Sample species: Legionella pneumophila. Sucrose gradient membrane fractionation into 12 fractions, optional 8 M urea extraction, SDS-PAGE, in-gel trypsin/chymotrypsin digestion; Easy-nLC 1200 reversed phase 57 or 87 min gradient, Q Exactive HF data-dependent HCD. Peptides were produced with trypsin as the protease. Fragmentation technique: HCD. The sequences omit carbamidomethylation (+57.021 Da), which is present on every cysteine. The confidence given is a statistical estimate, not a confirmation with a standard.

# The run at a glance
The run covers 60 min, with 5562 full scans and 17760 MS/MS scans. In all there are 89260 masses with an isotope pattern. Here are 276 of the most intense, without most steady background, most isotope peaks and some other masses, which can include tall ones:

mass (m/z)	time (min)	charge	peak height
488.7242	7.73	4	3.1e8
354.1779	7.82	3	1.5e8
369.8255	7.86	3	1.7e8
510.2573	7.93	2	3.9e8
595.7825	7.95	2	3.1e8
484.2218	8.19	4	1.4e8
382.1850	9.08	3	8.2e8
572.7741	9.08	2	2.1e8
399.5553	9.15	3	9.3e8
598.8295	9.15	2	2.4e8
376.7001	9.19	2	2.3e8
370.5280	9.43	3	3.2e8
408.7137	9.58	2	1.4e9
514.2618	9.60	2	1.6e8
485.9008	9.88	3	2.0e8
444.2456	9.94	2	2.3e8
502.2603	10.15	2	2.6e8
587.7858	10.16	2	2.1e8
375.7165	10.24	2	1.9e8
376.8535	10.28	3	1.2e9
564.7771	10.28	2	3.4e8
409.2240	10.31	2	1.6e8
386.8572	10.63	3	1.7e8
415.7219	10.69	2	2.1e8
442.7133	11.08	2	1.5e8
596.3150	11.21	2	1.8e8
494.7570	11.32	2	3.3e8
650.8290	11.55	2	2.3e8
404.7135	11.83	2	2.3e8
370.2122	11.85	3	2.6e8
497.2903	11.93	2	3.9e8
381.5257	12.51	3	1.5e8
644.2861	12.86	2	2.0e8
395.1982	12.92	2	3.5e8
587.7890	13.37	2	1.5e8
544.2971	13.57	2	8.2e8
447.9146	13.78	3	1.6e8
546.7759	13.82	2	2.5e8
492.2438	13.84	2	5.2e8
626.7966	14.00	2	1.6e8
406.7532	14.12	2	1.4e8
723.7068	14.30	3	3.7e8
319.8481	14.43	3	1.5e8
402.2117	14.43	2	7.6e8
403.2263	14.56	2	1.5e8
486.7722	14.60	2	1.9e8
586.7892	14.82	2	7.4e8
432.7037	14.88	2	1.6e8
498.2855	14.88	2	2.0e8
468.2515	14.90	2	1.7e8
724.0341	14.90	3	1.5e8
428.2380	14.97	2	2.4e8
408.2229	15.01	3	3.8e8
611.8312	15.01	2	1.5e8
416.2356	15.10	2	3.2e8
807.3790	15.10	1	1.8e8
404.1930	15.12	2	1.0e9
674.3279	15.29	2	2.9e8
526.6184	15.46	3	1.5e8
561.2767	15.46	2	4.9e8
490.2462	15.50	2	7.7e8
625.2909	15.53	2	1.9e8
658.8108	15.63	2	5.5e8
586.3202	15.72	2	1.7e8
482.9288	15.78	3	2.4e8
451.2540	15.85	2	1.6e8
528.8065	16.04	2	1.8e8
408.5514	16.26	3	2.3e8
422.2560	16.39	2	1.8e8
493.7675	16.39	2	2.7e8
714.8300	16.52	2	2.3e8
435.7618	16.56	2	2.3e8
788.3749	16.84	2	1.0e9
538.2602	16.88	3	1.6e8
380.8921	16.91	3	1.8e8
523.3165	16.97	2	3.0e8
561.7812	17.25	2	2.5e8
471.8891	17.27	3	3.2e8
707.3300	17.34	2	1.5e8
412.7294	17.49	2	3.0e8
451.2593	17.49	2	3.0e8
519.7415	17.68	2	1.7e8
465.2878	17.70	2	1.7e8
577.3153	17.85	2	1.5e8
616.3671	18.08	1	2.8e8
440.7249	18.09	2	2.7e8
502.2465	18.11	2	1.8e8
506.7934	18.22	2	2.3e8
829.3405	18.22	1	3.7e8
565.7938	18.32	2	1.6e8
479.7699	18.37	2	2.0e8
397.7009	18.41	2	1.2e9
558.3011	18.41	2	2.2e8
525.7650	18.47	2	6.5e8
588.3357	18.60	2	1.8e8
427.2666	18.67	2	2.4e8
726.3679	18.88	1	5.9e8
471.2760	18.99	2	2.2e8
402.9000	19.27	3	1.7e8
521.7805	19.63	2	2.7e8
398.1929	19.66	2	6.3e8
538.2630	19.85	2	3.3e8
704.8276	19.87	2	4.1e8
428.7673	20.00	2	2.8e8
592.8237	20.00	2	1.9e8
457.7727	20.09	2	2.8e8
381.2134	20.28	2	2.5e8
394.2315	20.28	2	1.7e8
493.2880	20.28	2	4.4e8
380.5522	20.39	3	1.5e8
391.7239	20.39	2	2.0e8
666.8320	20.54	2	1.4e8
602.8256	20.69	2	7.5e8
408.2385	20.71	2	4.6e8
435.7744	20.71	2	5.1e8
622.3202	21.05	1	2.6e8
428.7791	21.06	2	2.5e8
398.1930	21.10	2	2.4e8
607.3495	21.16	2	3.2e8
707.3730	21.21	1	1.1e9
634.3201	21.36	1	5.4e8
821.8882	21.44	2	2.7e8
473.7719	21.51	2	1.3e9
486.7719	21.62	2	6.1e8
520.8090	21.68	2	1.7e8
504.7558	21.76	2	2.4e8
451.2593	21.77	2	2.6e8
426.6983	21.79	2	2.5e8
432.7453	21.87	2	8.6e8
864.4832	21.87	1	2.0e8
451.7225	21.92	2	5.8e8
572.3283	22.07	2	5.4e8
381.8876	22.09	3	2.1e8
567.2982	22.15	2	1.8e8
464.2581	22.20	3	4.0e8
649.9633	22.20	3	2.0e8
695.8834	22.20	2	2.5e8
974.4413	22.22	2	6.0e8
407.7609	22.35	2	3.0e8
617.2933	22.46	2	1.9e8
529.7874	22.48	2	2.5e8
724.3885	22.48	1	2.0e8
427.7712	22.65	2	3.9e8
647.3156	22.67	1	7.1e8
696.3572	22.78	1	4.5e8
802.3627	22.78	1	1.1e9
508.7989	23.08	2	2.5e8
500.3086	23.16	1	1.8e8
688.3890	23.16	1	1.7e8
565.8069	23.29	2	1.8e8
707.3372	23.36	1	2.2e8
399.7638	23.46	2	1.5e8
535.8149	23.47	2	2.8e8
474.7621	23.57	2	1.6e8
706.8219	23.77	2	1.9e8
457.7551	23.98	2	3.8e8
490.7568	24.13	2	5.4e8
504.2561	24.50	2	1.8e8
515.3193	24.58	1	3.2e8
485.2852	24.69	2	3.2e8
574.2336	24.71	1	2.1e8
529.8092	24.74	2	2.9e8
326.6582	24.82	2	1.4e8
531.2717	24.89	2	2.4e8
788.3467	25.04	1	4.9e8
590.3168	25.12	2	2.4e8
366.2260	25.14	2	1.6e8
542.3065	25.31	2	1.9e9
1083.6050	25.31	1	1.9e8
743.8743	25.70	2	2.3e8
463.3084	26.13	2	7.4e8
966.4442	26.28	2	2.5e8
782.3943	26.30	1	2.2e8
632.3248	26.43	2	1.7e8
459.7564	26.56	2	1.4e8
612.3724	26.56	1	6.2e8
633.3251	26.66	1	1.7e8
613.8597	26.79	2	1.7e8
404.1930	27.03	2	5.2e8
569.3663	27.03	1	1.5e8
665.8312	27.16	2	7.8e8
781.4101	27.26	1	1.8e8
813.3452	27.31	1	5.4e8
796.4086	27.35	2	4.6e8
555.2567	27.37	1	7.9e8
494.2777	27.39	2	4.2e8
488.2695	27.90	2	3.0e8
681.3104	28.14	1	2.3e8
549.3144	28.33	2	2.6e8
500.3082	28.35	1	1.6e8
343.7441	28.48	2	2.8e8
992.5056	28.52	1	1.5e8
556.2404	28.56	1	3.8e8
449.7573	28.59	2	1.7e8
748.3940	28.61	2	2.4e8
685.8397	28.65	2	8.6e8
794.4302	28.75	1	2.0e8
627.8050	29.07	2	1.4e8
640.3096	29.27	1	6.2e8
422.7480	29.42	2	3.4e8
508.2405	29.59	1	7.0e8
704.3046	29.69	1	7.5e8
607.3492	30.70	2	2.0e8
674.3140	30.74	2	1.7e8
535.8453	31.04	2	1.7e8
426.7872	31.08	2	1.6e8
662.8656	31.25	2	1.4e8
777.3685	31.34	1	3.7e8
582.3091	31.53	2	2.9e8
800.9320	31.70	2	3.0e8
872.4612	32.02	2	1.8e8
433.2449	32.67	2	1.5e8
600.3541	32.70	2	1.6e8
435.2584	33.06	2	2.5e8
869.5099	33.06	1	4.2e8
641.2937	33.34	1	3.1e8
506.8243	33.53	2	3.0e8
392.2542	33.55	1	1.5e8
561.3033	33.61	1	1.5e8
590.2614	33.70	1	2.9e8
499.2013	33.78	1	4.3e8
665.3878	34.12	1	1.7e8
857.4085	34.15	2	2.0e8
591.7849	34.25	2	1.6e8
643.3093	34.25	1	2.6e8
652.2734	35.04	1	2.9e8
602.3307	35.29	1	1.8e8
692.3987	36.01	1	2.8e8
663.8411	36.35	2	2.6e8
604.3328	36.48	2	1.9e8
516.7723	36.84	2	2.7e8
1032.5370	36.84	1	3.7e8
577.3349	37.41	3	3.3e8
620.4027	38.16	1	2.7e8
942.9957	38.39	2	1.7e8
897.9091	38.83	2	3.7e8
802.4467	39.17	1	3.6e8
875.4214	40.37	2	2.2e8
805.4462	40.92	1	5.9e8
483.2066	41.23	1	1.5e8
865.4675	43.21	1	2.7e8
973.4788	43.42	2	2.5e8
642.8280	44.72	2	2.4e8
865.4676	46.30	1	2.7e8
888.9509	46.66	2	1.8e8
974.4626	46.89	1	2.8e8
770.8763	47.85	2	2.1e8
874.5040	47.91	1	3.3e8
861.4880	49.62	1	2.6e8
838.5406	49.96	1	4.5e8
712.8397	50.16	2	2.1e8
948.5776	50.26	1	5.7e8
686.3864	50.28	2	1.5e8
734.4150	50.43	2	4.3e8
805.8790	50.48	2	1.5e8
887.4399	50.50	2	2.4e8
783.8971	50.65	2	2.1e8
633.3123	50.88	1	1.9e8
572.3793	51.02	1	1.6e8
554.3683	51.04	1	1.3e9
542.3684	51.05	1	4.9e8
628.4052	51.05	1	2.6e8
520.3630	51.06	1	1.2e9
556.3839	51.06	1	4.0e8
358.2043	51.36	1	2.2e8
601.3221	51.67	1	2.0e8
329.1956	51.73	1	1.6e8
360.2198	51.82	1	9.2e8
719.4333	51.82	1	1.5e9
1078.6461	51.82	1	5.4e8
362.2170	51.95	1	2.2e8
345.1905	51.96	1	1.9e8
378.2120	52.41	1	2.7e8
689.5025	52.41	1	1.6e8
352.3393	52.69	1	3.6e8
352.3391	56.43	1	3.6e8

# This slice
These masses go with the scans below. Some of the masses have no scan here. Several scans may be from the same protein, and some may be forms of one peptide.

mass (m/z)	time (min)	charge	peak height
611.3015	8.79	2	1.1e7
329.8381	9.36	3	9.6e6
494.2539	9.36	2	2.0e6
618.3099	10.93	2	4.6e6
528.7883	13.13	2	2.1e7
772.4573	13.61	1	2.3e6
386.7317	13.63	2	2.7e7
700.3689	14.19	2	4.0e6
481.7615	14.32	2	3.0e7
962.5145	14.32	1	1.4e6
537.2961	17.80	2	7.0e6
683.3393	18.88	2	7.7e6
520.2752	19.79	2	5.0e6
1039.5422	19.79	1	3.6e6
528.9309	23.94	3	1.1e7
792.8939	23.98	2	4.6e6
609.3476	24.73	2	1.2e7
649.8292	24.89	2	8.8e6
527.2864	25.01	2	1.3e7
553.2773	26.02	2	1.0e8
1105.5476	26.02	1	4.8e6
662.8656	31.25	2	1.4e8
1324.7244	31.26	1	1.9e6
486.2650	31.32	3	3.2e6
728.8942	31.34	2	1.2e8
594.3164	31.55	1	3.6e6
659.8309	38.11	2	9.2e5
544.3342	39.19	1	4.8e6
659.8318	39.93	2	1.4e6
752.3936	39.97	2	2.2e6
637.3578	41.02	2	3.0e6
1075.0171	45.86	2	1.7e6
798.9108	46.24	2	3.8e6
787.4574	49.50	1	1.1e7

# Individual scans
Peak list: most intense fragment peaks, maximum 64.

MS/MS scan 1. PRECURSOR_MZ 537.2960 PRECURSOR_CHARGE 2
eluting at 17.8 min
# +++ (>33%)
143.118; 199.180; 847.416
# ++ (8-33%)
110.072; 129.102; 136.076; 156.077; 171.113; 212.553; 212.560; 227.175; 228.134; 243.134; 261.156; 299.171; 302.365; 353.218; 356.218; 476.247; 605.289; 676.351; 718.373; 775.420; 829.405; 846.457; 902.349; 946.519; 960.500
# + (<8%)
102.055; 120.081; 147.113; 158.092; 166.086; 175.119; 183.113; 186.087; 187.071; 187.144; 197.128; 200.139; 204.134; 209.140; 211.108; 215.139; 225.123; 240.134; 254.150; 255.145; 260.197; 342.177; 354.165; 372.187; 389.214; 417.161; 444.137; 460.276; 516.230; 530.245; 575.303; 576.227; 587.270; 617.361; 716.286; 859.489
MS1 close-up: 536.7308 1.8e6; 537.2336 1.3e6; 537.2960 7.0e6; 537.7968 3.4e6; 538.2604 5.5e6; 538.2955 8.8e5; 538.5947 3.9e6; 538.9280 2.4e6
Possible identities:
  IIELESQGGK | 0.99
Peak labels:
imm(E)	102.06
y1-H2O	129.10
y1	147.11
internal QG-CO	158.09
internal QG	186.09
a2	199.18
y2	204.13
internal IE-CO	215.14
internal IE-H2O	225.12
b2	227.18
internal IE	243.13
y3	261.16
b3	356.22
y4-NH3	372.19
y4	389.21
y5	476.25
y6	605.29
y7	718.37
y8-H2O	829.41
y8	847.42
y9	960.50

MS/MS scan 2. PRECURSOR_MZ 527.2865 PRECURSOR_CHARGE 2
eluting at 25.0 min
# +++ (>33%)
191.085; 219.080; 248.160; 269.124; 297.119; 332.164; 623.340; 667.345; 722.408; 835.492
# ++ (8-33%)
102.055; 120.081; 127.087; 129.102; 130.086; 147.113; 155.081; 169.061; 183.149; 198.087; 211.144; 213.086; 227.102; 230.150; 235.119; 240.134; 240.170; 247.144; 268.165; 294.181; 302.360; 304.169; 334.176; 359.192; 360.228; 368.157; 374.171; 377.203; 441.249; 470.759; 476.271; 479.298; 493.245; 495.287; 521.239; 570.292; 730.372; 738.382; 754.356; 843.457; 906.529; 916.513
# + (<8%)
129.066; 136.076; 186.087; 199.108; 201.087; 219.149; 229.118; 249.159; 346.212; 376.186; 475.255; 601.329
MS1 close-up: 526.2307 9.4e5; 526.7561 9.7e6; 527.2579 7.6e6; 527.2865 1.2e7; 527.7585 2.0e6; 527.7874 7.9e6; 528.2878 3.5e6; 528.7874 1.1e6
Possible identities:
  M(+15.99)AIVFVETK | 0.99
Peak labels:
imm(E)	102.06
imm(F)	120.08
y1-H2O	129.10
y1-NH3	130.09
y1	147.11
b2-CH4SO	155.08
a2	191.09
b2	219.08
y2-H2O	230.15
y2	248.16
b3-CH4SO	268.17
a3	304.17
b3	332.16
internal VFV	346.21
y3-H2O	359.19
internal IVF	360.23
internal FVE	376.19
y3	377.20
internal VFVE	475.26
y4	476.27
precursor-CH4SO²⁺	495.29
y5	623.34
y6	722.41
y7	835.49
b8-CH4SO	843.46
y8	906.53
Another precursor seems to contribute: EGGAAPEFFK, 2+, precursor 526.76. Ions: y2 294.18, y3 441.25, y4 570.29, y5 667.35, y6 738.38

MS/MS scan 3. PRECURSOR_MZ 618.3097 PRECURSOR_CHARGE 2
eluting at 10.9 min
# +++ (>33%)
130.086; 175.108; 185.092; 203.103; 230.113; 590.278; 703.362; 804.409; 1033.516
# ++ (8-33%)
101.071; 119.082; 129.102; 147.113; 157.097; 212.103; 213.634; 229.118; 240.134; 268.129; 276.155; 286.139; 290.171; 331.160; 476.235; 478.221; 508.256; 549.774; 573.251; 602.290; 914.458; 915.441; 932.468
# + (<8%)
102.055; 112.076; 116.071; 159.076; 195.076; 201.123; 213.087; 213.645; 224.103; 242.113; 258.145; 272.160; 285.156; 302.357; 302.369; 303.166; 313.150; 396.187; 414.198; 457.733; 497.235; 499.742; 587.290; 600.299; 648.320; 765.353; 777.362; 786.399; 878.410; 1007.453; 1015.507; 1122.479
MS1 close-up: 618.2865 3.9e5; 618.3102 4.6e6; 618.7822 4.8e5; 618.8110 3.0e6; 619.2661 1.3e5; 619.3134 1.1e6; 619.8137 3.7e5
Possible identities:
  TTTQTINGEE(+14.02)K | 0.45
  TTTQTINGE(+14.02)EK | 0.45
The doubt is over which residue is modified.
Peak labels under the best match:
imm(Q)	101.07
imm(E)	102.06
y1-H2O	129.10
y1-NH3	130.09
y1	147.11
a2	175.11
b2-H2O	185.09
b2	203.10
internal TQ-H2O	212.10
internal TQ	230.11
y2-H2O	272.16
a3	276.16
internal ING	285.16
b3-H2O	286.14
y2	290.17
internal TTQ-H2O	313.15
internal TTQ	331.16
b4-H2O	414.20
y8-H2O²⁺	457.73
y4	476.24
y9-H2O²⁺	508.26
y5-NH3	573.25
y5	590.28
y6	703.36
y7-H2O	786.40
y7	804.41
y8-H2O	914.46
y8-NH3	915.44
y8	932.47
y9-H2O	1015.51
y9	1033.52

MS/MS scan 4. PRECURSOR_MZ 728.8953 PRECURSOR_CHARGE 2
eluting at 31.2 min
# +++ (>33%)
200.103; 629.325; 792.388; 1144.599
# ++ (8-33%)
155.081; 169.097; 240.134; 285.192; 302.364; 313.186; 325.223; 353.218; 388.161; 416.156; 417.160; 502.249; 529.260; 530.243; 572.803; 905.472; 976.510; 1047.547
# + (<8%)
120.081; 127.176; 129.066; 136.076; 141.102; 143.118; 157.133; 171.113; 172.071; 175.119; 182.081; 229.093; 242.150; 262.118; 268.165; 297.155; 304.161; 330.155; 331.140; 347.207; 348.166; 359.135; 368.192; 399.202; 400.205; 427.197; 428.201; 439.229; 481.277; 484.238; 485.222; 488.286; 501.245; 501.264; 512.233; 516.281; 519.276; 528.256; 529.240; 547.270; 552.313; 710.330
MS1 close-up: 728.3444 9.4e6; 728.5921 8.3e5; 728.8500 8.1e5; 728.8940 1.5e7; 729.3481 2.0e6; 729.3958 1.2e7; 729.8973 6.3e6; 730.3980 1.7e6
Possible identities:
  AGALPAAIYPVEER | 0.99
Peak labels:
b2	129.07
imm(Y)	136.08
internal PA-CO	141.10
internal PA	169.10
y1	175.12
b3	200.10
internal PAA	240.13
internal GAL	242.15
a4	285.19
y2	304.16
b4	313.19
internal ALPA	353.22
b6	481.28
internal PAAIY	516.28
b7	552.31
y10²⁺	572.80
y5	629.33
y6	792.39
y7	905.47
y8	976.51
y9	1047.55
y10	1144.60

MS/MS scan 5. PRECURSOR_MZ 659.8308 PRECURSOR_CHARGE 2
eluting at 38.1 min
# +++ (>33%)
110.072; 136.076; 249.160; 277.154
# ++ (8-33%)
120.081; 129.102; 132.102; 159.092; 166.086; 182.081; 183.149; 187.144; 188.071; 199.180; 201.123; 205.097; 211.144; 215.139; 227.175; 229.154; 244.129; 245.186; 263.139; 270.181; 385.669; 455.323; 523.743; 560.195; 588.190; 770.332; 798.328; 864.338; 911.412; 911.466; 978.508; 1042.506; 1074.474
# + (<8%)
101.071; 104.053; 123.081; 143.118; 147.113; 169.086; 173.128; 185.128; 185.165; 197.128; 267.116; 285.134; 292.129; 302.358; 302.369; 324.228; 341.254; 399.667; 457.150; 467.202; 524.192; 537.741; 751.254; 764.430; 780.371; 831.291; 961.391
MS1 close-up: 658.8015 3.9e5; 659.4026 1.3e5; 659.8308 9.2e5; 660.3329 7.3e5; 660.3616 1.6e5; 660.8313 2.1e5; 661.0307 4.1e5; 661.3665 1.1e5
Possible identities:
  LYMM(+15.99)DGHPILL | 0.98
Peak labels:
imm(M)	104.05
imm(H)	110.07
y1	132.10
imm(Y)	136.08
internal PI-CO	183.15
internal PI	211.14
y2-H2O	227.18
y2	245.19
a2	249.16
b2	277.15
internal PIL	324.23
y4	455.32
internal M(+15.99)DGH	457.15
b9²⁺	537.74
y7	764.43
b7	864.34
y8	911.47
b8	961.39
y9-CH4SO	978.51
y9	1042.51
b9	1074.47

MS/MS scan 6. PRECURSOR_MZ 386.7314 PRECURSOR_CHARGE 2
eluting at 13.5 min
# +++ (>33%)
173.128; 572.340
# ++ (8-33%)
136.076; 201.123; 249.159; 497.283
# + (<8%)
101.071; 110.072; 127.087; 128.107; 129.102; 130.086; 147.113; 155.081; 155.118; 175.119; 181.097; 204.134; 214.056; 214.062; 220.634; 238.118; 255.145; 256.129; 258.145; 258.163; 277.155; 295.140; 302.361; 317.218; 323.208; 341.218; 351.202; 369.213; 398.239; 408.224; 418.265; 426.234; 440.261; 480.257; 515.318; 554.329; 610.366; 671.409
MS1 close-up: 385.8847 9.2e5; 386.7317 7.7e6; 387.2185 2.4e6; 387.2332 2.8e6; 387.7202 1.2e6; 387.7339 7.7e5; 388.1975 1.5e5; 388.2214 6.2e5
Possible identities:
  TVGPTLGK | 0.99
Peak labels:
internal GP-CO	127.09
y1-H2O	129.10
y1-NH3	130.09
y1	147.11
internal GP	155.08
a2	173.13
b2	201.12
y2	204.13
internal GPT-H2O	238.12
y5-H2O²⁺	249.16
internal GPT	256.13
b3	258.15
y5²⁺	258.16
y3	317.22
internal GPTL	369.21
y4	418.27
y5	515.32
y6-H2O	554.33
y6	572.34
y7	671.41

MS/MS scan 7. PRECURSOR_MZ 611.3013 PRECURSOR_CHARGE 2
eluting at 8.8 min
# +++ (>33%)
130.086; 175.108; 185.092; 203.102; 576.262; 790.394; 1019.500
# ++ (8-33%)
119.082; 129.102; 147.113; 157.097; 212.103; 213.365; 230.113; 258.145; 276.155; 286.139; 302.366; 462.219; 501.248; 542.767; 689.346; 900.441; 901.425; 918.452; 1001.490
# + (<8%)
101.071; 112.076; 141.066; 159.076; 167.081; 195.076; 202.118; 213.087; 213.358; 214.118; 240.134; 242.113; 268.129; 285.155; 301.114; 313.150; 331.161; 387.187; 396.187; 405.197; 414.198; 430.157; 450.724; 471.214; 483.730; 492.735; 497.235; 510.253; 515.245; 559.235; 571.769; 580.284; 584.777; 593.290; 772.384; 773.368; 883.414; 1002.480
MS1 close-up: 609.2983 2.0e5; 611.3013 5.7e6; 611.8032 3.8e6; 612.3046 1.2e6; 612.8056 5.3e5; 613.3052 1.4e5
Possible identities:
  TTTQTINGEEK | 0.99
Peak labels:
imm(Q)	101.07
y1-H2O	129.10
y1-NH3	130.09
y1	147.11
a2	175.11
b2-H2O	185.09
internal TQ-CO	202.12
b2	203.10
internal TQ-H2O	212.10
internal TQ	230.11
y2-H2O	258.15
y2	276.16
internal ING	285.16
b3-H2O	286.14
internal NGE	301.11
internal TTQ-H2O	313.15
internal TTQ	331.16
y3-H2O	387.19
y3	405.20
b4-H2O	414.20
internal NGEE	430.16
y8-H2O²⁺	450.72
y4	462.22
y9-H2O²⁺	501.25
y9²⁺	510.25
b5-H2O	515.25
y5-NH3	559.24
y5	576.26
y6	689.35
y7-H2O	772.38
y7-NH3	773.37
y7	790.39
y8-H2O	900.44
y8-NH3	901.43
y8	918.45
y9-H2O	1001.49
y9-NH3	1002.48
y9	1019.50

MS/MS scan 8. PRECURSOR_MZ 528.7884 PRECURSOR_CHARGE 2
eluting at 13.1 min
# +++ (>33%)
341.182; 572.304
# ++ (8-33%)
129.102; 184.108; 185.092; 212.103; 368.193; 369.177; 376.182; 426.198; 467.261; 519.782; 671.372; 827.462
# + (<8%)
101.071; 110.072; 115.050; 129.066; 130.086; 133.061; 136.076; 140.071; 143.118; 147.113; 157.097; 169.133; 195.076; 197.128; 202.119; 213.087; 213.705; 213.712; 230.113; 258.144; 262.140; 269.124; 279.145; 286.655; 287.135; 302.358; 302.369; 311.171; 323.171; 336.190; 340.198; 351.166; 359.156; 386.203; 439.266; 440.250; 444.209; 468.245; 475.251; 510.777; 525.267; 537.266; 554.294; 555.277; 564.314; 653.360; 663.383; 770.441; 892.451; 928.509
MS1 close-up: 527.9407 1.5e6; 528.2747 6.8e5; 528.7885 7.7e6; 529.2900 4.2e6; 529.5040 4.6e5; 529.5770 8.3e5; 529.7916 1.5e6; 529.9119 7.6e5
Possible identities:
  QTGVVPVNDK | 0.99
Peak labels:
a1	101.07
y1-H2O	129.10
y1-NH3	130.09
y1	147.11
internal GV	157.10
internal VP-CO	169.13
internal VP	197.13
a2	202.12
b2-H2O	212.10
b2-NH3	213.09
b2	230.11
internal TGV	258.14
y2	262.14
b3-H2O	269.12
y5²⁺	286.66
b3	287.14
internal PVN	311.17
y6²⁺	336.19
y3-NH3	359.16
b4-H2O	368.19
b4-NH3	369.18
y3	376.18
b4	386.20
internal PVND	426.20
b5-H2O	467.26
b5-NH3	468.25
y4	475.25
precursor-H2O²⁺	519.78
y5-H2O	554.29
y5-NH3	555.28
b6-H2O	564.31
y5	572.30
y6-H2O	653.36
b7-H2O	663.38
y6	671.37
y7	770.44
y8	827.46
b9-H2O	892.45
y9	928.51

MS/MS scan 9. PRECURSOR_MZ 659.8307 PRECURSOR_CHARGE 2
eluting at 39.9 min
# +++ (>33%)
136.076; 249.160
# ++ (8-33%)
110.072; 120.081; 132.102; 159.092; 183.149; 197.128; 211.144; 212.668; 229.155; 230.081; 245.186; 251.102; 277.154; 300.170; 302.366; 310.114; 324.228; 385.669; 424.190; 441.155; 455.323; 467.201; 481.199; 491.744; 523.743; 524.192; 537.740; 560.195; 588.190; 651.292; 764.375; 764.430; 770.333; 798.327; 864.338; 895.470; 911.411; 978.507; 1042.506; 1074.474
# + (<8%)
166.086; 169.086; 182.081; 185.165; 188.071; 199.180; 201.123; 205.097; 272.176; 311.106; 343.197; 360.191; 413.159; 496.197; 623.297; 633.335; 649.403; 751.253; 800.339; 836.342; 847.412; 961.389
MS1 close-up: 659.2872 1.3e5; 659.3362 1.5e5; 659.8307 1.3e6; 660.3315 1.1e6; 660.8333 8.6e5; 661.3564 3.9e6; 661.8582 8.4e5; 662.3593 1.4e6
Same precursor as scan 5, but 2 min later. A modification may sit on another residue here, which would move the fragments between the two sites. Shared peaks include that scan's b8, b9, b9²⁺, y1, y2, y4, y7 and y9.
Possible identities:
  LYM(+15.99)MDGHPILL | 0.99
Peak labels:
imm(H)	110.07
y1	132.10
imm(Y)	136.08
internal PI-CO	183.15
internal PI	211.14
y2	245.19
a2	249.16
b2	277.15
internal DGH	310.11
internal YM(+15.99)	311.11
internal PIL	324.23
b3-CH4SO	360.19
b3	424.19
internal MDGH	441.16
y4	455.32
b8²⁺	481.20
b9²⁺	537.74
y6	649.40
y7	764.43
b7-CH4SO	800.34
a7	836.34
b7	864.34
y8	895.47
b8	961.39
y9-CH4SO	978.51
y9	1042.51
b9	1074.47

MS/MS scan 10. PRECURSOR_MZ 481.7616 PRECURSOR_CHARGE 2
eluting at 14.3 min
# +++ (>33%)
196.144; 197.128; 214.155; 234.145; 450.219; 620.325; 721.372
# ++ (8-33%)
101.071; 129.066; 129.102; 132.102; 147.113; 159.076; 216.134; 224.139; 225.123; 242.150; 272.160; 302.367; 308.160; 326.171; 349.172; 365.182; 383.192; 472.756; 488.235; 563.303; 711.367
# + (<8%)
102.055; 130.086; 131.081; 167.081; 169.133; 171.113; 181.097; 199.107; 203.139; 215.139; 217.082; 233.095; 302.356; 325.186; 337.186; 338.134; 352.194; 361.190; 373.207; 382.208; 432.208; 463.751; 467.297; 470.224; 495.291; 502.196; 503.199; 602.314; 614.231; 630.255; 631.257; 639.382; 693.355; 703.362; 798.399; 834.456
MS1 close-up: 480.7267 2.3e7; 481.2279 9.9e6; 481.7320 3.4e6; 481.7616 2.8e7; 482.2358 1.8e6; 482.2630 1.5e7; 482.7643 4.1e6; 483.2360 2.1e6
Possible identities:
  QITGLTDSK | 0.99
Peak labels:
a1	101.07
y1-H2O	129.10
y1-NH3	130.09
internal TG-CO	131.08
y1	147.11
internal TG	159.08
internal GL	171.11
internal IT-H2O	197.13
a2	214.16
internal IT	215.14
y2-H2O	216.13
internal TD	217.08
b2-H2O	224.14
b2-NH3	225.12
y2	234.15
b2	242.15
internal ITG	272.16
b3-H2O	325.19
b3-NH3	326.17
y3	349.17
y7²⁺	361.19
internal TGLT	373.21
b4-H2O	382.21
b4-NH3	383.19
y4-H2O	432.21
y4	450.22
precursor-H2O²⁺	472.76
b5-H2O	495.29
y5	563.30
y6-H2O	602.31
y6	620.33
y7-H2O	703.36
b7-H2O	711.37
y7	721.37
b8-H2O	798.40
y8	834.46

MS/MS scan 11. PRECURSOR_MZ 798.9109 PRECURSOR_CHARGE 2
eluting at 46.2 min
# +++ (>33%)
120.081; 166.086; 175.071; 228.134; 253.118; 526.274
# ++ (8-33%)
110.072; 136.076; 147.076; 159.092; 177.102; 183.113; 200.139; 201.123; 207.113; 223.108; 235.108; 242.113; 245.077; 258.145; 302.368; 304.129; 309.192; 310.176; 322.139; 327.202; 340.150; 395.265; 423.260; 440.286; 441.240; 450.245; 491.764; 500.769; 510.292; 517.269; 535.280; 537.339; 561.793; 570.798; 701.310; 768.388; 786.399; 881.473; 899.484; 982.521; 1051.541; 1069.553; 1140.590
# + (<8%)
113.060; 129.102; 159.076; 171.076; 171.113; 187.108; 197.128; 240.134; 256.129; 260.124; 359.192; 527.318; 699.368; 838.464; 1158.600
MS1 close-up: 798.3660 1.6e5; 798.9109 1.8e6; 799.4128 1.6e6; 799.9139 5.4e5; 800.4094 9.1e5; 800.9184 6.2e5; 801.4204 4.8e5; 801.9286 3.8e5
Possible identities:
  QVVLSGDSITSAVSSF | 0.99
Peak labels:
imm(F)	120.08
internal SS-CO	147.08
internal SA	159.08
y1	166.09
internal AV	171.11
internal SS	175.07
internal LS-H2O	183.11
internal VS	187.11
a2	200.14
internal LS	201.12
b2	228.13
y2-H2O	235.11
internal LSG-H2O	240.13
internal TSA-H2O	242.11
y2	253.12
internal LSG	258.15
internal TSA	260.12
b3-H2O	309.19
b3-NH3	310.18
y3-H2O	322.14
b3	327.20
y3	340.15
internal TSAV	359.19
b4-NH3	423.26
b4	440.29
b5-NH3	510.29
b5	527.32
b7	699.37
b8-H2O	768.39
b8	786.40
b9-H2O	881.47
b9	899.48
b10-H2O	982.52
b11-H2O	1069.55
b12-H2O	1140.59
b12	1158.60

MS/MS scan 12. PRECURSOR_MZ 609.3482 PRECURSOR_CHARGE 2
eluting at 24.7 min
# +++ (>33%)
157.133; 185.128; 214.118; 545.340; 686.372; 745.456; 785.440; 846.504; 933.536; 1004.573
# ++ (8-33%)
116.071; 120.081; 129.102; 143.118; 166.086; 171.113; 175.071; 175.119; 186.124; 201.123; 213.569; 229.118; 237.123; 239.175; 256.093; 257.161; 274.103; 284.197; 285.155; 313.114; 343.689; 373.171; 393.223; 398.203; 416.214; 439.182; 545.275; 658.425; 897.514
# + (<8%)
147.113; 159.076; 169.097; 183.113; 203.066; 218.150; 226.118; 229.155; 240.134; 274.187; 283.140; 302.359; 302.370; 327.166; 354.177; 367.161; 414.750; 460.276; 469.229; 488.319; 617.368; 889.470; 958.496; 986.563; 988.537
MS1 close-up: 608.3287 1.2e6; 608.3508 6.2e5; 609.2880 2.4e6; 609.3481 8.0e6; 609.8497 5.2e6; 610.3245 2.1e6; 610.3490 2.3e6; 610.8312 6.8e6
Possible identities:
  GGVASTSIGTIVR | 0.99
Peak labels:
y1	175.12
a3	186.12
b3	214.12
y2-NH3	257.16
y2	274.19
b4	285.16
b5-H2O	354.18
y8-H2O²⁺	414.75
y4	488.32
y5	545.34
y6	658.43
y7	745.46
y8	846.50
y9	933.54
y10-H2O	986.56
y10	1004.57

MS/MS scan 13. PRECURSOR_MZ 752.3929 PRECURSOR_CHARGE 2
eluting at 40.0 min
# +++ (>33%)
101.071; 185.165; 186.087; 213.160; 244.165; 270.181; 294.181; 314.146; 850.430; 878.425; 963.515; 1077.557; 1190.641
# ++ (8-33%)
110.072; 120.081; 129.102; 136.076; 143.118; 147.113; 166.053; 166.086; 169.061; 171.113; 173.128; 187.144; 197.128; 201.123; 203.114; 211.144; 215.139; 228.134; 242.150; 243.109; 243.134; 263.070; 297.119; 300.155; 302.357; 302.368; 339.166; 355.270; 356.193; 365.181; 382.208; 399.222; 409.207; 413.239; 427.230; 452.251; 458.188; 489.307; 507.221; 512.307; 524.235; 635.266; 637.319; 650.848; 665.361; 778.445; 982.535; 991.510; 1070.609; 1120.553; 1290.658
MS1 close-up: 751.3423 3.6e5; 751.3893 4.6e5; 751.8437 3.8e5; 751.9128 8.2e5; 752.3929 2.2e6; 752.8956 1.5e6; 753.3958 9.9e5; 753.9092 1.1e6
Possible identities:
  ANQLNLVNLDDFK | 0.99
Peak labels:
imm(Q)	101.07
imm(F)	120.08
y1-H2O	129.10
y1	147.11
b2-NH3	169.06
internal LV-CO	185.17
b2	186.09
internal LV	213.16
internal LN	228.13
internal QL	242.15
internal NQ	243.11
y2	294.18
b3-NH3	297.12
b3	314.15
internal NQL	356.19
y3	409.21
b4	427.23
internal NLDD	458.19
y4	524.24
y5	637.32
y11-H2O²⁺	650.85
y7	850.43
y8	963.52
y9	1077.56
y10	1190.64

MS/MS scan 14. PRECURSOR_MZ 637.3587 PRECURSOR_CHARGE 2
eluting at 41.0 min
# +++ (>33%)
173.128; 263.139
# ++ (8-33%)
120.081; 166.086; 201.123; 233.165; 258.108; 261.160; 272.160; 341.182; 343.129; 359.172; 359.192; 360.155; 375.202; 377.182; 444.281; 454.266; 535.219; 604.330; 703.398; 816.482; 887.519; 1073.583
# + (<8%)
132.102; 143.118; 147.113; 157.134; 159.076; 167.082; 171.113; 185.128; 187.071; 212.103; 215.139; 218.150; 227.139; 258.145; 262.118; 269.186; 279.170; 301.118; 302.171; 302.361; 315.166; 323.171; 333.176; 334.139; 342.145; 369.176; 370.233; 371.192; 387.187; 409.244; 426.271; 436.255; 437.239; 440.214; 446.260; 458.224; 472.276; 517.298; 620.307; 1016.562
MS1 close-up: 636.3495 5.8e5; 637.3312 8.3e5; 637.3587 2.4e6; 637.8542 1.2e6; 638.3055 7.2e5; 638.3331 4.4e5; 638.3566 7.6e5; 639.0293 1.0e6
Possible identities:
  SIGEALVSALDAK | 0.90
Peak labels:
y1	147.11
a2	173.13
b2	201.12
y2	218.15
internal GEA	258.11
b3	258.15
internal SAL	272.16
y3-H2O	315.17
y3	333.18
a4	359.19
b4-H2O	369.18
internal IGEA	371.19
b4	387.19
b5-H2O	440.21
y4	446.26
b5	458.22
y5	517.30
y6	604.33
y7	703.40
y8	816.48
y9	887.52
y10	1016.56
y11	1073.58

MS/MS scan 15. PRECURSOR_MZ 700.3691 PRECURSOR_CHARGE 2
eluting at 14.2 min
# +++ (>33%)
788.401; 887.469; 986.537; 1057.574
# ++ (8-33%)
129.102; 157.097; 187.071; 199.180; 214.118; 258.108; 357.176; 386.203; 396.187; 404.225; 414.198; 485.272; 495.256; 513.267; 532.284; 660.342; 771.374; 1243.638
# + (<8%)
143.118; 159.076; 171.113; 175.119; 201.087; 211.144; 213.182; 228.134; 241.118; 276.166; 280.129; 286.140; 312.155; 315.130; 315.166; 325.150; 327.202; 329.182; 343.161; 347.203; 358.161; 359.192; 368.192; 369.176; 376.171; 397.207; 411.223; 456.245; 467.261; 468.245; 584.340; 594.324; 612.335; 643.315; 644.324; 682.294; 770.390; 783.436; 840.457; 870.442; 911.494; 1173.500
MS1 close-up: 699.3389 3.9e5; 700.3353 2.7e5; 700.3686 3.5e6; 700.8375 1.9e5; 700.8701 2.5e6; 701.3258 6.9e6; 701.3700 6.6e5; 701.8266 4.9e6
Possible identities:
  GVGEAVVQQQGATR | 0.99
Peak labels:
a2	129.10
internal AV-CO	143.12
b2	157.10
internal GE-CO	159.08
internal AV	171.11
y1	175.12
internal GE	187.07
internal EA	201.09
b3	214.12
internal VQ	228.13
internal GEA	258.11
y2	276.17
internal VGE	286.14
a4	315.17
b4-H2O	325.15
internal VVQ	327.20
b4	343.16
y3	347.20
internal VGEA	357.18
a5	386.20
b5-H2O	396.19
y4	404.23
b5	414.20
a6	485.27
b6-H2O	495.26
b6	513.27
y5	532.28
a7	584.34
b7-H2O	594.32
b7	612.34
y6-NH3	643.32
y6	660.34
y7-H2O	770.39
y7-NH3	771.37
y7	788.40
y8-NH3	870.44
y8	887.47
y9	986.54
y10	1057.57
y12	1243.64

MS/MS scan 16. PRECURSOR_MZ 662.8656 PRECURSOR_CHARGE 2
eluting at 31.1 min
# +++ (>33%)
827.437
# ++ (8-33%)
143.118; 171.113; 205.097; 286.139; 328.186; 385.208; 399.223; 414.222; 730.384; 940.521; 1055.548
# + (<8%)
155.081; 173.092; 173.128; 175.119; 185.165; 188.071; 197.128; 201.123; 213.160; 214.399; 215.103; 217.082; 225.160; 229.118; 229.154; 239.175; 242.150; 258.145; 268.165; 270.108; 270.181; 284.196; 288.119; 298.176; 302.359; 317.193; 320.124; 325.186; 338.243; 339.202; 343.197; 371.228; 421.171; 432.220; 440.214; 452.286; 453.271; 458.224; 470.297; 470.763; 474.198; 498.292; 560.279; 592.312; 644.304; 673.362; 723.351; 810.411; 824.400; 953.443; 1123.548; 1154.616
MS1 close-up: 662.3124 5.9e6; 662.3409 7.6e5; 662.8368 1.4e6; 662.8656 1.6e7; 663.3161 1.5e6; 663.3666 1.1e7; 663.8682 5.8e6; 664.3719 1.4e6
Possible identities:
  VAVDLPGIQDAAR | 0.99
Peak labels:
a2	143.12
internal PG	155.08
b2	171.11
y1	175.12
internal DL-CO	201.12
internal VD	215.10
internal DL	229.12
internal IQ	242.15
internal LPG	268.17
b3	270.18
internal AVD	286.14
y3	317.19
internal VDL	328.19
b4	385.21
internal AVDL	399.22
y8²⁺	414.22
y4	432.22
a5	470.30
y9²⁺	470.76
b5	498.29
y5	560.28
y6	673.36
y7	730.38
y8-NH3	810.41
y8	827.44
y9	940.52
y10	1055.55
y11	1154.62

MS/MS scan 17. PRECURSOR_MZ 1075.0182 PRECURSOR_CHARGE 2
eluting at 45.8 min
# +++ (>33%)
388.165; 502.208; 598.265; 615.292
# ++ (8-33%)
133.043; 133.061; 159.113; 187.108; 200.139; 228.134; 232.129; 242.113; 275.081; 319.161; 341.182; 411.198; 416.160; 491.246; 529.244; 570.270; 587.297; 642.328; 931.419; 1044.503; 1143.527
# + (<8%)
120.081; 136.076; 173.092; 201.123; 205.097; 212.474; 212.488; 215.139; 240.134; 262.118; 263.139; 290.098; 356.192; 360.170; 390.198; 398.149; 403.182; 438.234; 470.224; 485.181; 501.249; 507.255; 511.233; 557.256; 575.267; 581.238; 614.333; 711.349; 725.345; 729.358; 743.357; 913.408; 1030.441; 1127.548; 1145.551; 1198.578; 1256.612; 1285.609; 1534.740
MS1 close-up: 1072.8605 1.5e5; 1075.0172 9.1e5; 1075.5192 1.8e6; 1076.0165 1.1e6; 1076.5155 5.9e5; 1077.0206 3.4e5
Possible identities:
  NLCNIPCSALLSSDITASVN | 0.99
Peak labels:
imm(C(cam))	133.04
y1	133.06
internal SV-CO	159.11
internal TA	173.09
internal SV	187.11
a2	200.14
internal LS	201.12
internal IT	215.14
b2	228.13
y2	232.13
internal CN	275.08
internal SSD	290.10
y3	319.16
a3	360.17
b3	388.17
y4	390.20
internal LSSD	403.18
internal PCSA	416.16
b4-NH3	485.18
y5	491.25
internal LCNI	501.25
b4	502.21
internal PCSAL	529.24
y6-NH3	587.30
b5-NH3	598.27
b5	615.29
internal PCSALL	642.33
b9	1030.44
b10	1143.53
b11	1256.61
y15	1534.74

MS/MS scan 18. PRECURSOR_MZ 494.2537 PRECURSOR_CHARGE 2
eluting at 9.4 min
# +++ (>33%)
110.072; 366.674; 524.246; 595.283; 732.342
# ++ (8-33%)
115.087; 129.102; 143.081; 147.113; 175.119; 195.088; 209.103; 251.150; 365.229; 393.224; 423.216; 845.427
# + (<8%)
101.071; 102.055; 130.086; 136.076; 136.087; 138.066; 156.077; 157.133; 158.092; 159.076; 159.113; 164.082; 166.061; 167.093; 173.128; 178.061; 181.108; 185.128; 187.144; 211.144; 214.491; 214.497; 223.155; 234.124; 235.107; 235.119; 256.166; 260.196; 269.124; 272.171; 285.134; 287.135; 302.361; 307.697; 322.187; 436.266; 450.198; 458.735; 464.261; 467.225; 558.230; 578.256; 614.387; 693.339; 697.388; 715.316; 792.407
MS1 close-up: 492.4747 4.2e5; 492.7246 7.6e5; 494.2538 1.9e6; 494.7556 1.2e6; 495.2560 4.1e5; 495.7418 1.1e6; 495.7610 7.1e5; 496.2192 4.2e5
Possible identities:
  AAIHAGYER | 0.99
Peak labels:
imm(E)	102.06
imm(H)	110.07
a2	115.09
imm(Y)	136.08
b2	143.08
internal AI-CO	157.13
y1-NH3	158.09
y1	175.12
internal HA-CO	181.11
internal AI	185.13
internal HA	209.10
internal IH-CO	223.16
internal IH	251.15
b3	256.17
y2-NH3	287.14
internal AIH	322.19
a4	365.23
y6²⁺	366.67
b4	393.22
y7²⁺	423.22
a5	436.27
y3-NH3	450.20
y8²⁺	458.74
b5	464.26
y3	467.23
y4	524.25
y5-NH3	578.26
y5	595.28
y6-NH3	715.32
y6	732.34
y7	845.43

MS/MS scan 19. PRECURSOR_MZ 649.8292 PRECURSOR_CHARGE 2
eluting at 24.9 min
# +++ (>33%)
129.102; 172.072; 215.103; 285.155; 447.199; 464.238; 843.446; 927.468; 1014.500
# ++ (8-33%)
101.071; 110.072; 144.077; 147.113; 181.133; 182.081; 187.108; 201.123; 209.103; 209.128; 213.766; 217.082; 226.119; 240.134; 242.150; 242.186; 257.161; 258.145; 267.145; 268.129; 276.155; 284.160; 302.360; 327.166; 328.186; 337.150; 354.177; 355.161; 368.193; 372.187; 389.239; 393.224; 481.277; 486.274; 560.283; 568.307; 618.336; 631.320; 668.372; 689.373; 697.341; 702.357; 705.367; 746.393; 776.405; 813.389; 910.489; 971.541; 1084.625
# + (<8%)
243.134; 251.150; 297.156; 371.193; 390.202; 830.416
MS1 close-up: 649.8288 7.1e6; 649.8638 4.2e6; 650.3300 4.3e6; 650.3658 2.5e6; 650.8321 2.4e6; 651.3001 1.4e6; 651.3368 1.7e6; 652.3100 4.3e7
Possible identities:
  NGLSPQAAIHAGY | 0.99
Peak labels:
imm(Q)	101.07
imm(H)	110.07
a2	144.08
b2	172.07
y1	182.08
internal LS	201.12
internal HA	209.10
internal PQ	226.12
internal GLS-H2O	240.13
internal IH	251.15
a3	257.16
internal GLS	258.15
b3-H2O	267.15
b3-NH3	268.13
b3	285.16
internal PQA	297.16
b4-H2O	354.18
b4-NH3	355.16
internal PQAA	368.19
b4	372.19
internal AAIH	393.22
y4	447.20
y9²⁺	464.24
internal PQAAI	481.28
y5	560.28
internal PQAAIH	618.34
y6	631.32
y7	702.36
y8-NH3	813.39
y8	830.42
y9	927.47
y10	1014.50

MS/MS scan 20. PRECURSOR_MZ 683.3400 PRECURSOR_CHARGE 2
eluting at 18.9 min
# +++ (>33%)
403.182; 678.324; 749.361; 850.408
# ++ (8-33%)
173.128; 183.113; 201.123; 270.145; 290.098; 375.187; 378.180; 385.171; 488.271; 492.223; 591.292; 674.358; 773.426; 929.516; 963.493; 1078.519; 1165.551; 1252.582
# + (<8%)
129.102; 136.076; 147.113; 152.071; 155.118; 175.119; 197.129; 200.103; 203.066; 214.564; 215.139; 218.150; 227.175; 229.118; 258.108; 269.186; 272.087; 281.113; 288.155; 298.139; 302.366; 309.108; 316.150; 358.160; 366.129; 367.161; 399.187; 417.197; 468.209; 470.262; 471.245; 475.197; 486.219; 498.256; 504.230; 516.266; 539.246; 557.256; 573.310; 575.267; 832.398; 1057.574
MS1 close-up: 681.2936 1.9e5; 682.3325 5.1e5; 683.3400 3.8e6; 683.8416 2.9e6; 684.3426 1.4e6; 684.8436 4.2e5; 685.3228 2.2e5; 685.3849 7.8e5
Possible identities:
  LSSDITASVNCAK | 0.99
Peak labels:
y1-H2O	129.10
y1	147.11
a2	173.13
b2-H2O	183.11
internal IT-H2O	197.13
b2	201.12
internal SD	203.07
internal IT	215.14
y2	218.15
internal DI	229.12
b3-H2O	270.15
internal SSD-H2O	272.09
b3	288.16
internal SSD	290.10
internal SDI-H2O	298.14
internal SDI	316.15
y7²⁺	375.19
y3	378.18
b4-H2O	385.17
b4	403.18
y8-NH3²⁺	417.20
y4-NH3	475.20
a5	488.27
y4	492.22
b5-H2O	498.26
b5	516.27
y5	591.29
y6	678.32
y7	749.36
y8-H2O	832.40
y8	850.41
y9	963.49
y10	1078.52
y11	1165.55
y12	1252.58

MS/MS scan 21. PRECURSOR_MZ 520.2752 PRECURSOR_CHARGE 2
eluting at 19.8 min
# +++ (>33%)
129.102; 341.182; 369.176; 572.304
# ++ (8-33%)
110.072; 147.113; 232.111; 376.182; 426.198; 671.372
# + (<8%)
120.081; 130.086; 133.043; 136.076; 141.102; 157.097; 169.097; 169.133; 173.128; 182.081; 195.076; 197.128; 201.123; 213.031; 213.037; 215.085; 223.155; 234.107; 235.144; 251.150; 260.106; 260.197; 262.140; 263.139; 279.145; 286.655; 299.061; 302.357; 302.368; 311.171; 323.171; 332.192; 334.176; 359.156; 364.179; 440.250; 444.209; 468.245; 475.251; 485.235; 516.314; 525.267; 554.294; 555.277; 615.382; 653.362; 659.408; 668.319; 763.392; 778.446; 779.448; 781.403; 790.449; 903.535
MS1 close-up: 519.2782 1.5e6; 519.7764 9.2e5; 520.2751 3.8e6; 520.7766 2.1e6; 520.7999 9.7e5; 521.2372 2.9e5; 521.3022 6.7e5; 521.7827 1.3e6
Against scan 8, the neutral mass is about 17.03 Da lighter. Shared peaks include scan 8's y1, y2, y3, y4, y5, y5²⁺ and y6. Shifted by that mass: that scan's b4 to 369.18.
Possible identities:
  (-17.03)-QTGVVPVNDK | 0.99
Peak labels:
y1-H2O	129.10
y1-NH3	130.09
y1	147.11
internal GV	157.10
internal VP-CO	169.13
b2-H2O	195.08
internal VP	197.13
y2	262.14
y5²⁺	286.66
internal PVN	311.17
a4	341.18
y3-NH3	359.16
b4	369.18
y3	376.18
internal PVND	426.20
a5	440.25
b5	468.25
y4	475.25
y5-H2O	554.29
y5-NH3	555.28
y5	572.30
y6-H2O	653.36
y6	671.37

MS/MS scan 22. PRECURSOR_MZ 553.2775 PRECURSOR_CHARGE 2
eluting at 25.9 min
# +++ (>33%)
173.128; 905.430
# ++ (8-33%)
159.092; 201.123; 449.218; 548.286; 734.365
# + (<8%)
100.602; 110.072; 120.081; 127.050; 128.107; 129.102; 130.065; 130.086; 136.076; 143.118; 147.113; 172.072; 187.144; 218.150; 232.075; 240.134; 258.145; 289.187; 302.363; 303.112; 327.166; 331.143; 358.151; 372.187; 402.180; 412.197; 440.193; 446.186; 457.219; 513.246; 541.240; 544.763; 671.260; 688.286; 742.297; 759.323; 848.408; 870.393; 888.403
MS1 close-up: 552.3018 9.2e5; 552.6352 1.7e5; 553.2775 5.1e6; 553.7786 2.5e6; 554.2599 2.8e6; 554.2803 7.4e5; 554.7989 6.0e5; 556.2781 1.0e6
Possible identities:
  SLGNWVCAAK | 0.99
Peak labels:
y1-H2O	129.10
y1-NH3	130.09
y1	147.11
imm(W)	159.09
internal GN	172.07
a2	173.13
b2	201.12
y2	218.15
internal CA	232.08
b3-H2O	240.13
b3	258.15
y3	289.19
internal CAA	303.11
internal VCA	331.14
internal GNW	358.15
b4	372.19
internal VCAA	402.18
internal WVC	446.19
y4	449.22
internal GNWV	457.22
b5-NH3	541.24
precursor-NH3²⁺	544.76
y5	548.29
y6	734.37
y7	848.41
b8-H2O	870.39
b8	888.40
y8	905.43

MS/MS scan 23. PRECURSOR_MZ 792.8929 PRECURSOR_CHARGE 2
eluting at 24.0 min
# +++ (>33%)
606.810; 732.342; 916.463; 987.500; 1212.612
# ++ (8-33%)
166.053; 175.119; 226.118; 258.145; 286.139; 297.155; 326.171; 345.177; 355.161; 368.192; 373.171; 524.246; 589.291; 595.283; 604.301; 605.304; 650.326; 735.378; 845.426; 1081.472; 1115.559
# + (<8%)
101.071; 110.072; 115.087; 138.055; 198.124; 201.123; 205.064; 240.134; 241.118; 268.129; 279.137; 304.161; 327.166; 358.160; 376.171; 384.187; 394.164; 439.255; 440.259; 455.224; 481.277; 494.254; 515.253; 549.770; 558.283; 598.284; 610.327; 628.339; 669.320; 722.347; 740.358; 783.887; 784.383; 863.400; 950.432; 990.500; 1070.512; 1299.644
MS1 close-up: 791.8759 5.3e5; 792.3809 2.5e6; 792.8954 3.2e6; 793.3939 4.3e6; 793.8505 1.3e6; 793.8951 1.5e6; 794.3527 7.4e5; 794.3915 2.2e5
Compared with scan 18, this peptide measures about 597.28 Da heavier. Recurring here: scan 18's y1, y4, y5, y6 and y7. Moved by the same mass: that scan's b2 to 740.36 (b8 here), b4 to 990.50 (b10 here).
Possible identities:
  N(+0.98)GLSPQAAIHAGYER | 0.99
Peak labels:
imm(Q)	101.07
imm(H)	110.07
y1	175.12
internal PQ-CO	198.12
internal LS	201.12
internal PQ	226.12
a3	258.15
b3-H2O	268.13
b3	286.14
internal PQA	297.16
y2	304.16
a4	345.18
b4-H2O	355.16
internal PQAA	368.19
b4	373.17
internal SPQA	384.19
internal PQAAI	481.28
y9²⁺	494.25
y4	524.25
y10-NH3²⁺	549.77
y10²⁺	558.28
y5	595.28
b6	598.28
y11²⁺	606.81
y12²⁺	650.33
b7	669.32
b8-H2O	722.35
y6	732.34
y14²⁺	735.38
b8	740.36
precursor-H2O²⁺	783.89
precursor-NH3²⁺	784.38
y7	845.43
y8	916.46
y9	987.50
b10	990.50
y10	1115.56
y11	1212.61
y12	1299.64

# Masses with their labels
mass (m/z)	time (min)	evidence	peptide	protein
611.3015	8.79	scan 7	TTTQTINGEEK	secD
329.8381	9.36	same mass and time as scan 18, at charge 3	AAIHAGYER	secD
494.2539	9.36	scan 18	AAIHAGYER	secD
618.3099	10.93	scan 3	TTTQTINGEE(+14.02)K (site uncertain)	secD
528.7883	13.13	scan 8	QTGVVPVNDK	secD
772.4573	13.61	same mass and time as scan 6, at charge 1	TVGPTLGK	secD
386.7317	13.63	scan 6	TVGPTLGK	secD
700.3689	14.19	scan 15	GVGEAVVQQQGATR	secD
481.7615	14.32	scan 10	QITGLTDSK	secD
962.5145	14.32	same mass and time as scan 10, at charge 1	QITGLTDSK	secD
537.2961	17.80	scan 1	IIELESQGGK	DUF853 family protein (A0AAN5PG68)
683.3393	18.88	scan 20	LSSDITASVNCAK	LYZ of Gallus gallus, a contaminant
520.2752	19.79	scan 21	(-17.03)-QTGVVPVNDK	secD
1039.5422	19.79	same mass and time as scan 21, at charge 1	(-17.03)-QTGVVPVNDK	secD
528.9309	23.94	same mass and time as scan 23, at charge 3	N(+0.98)GLSPQAAIHAGYER	secD
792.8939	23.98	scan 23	N(+0.98)GLSPQAAIHAGYER	secD
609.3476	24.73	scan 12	GGVASTSIGTIVR	DUF853 family protein (A0AAN5PG68)
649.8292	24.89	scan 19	NGLSPQAAIHAGY	secD
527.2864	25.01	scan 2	M(+15.99)AIVFVETK	secD
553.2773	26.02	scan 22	SLGNWVCAAK	LYZ of Gallus gallus, a contaminant
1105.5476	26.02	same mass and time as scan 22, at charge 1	SLGNWVCAAK	LYZ of Gallus gallus, a contaminant
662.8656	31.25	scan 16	VAVDLPGIQDAAR	secD
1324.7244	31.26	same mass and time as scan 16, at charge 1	VAVDLPGIQDAAR	secD
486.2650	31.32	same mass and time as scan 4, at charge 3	AGALPAAIYPVEER	secD
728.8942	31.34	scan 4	AGALPAAIYPVEER	secD
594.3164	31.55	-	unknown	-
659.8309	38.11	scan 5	LYMM(+15.99)DGHPILL	secD
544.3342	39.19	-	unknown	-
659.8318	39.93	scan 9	LYM(+15.99)MDGHPILL	secD
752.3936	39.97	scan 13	ANQLNLVNLDDFK	DUF853 family protein (A0AAN5PG68)
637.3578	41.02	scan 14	SIGEALVSALDAK	DUF853 family protein (A0AAN5PG68)
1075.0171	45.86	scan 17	NLCNIPCSALLSSDITASVN	LYZ of Gallus gallus, a contaminant
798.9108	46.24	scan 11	QVVLSGDSITSAVSSF	secD
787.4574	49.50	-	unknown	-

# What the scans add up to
- Scans 1, 12, 13 and 14: 4 peptides of DUF853 family protein (JBJ86_06620, A0AAN5PG68). These scans cover residues 183-195, 215-227, 229-238 and 399-411 of its 520 residues.
- Scans 2, 3, 4, 5, 6, 7, 8, 9, 10, 11, 15, 16, 18, 19, 21 and 23: 13 peptides of Protein translocase subunit SecD (secD, A0A128WSD9). These scans cover residues 242-268, 295-315, 318-333, 366-385, 409-417, 428-449 and 535-549 of its 618 residues.
- Scans 17, 20 and 22: 3 peptides of Lysozyme C (LYZ, P00698, Gallus gallus), a common contaminant. These scans cover residues 42-51 and 92-114 of its 147 residues.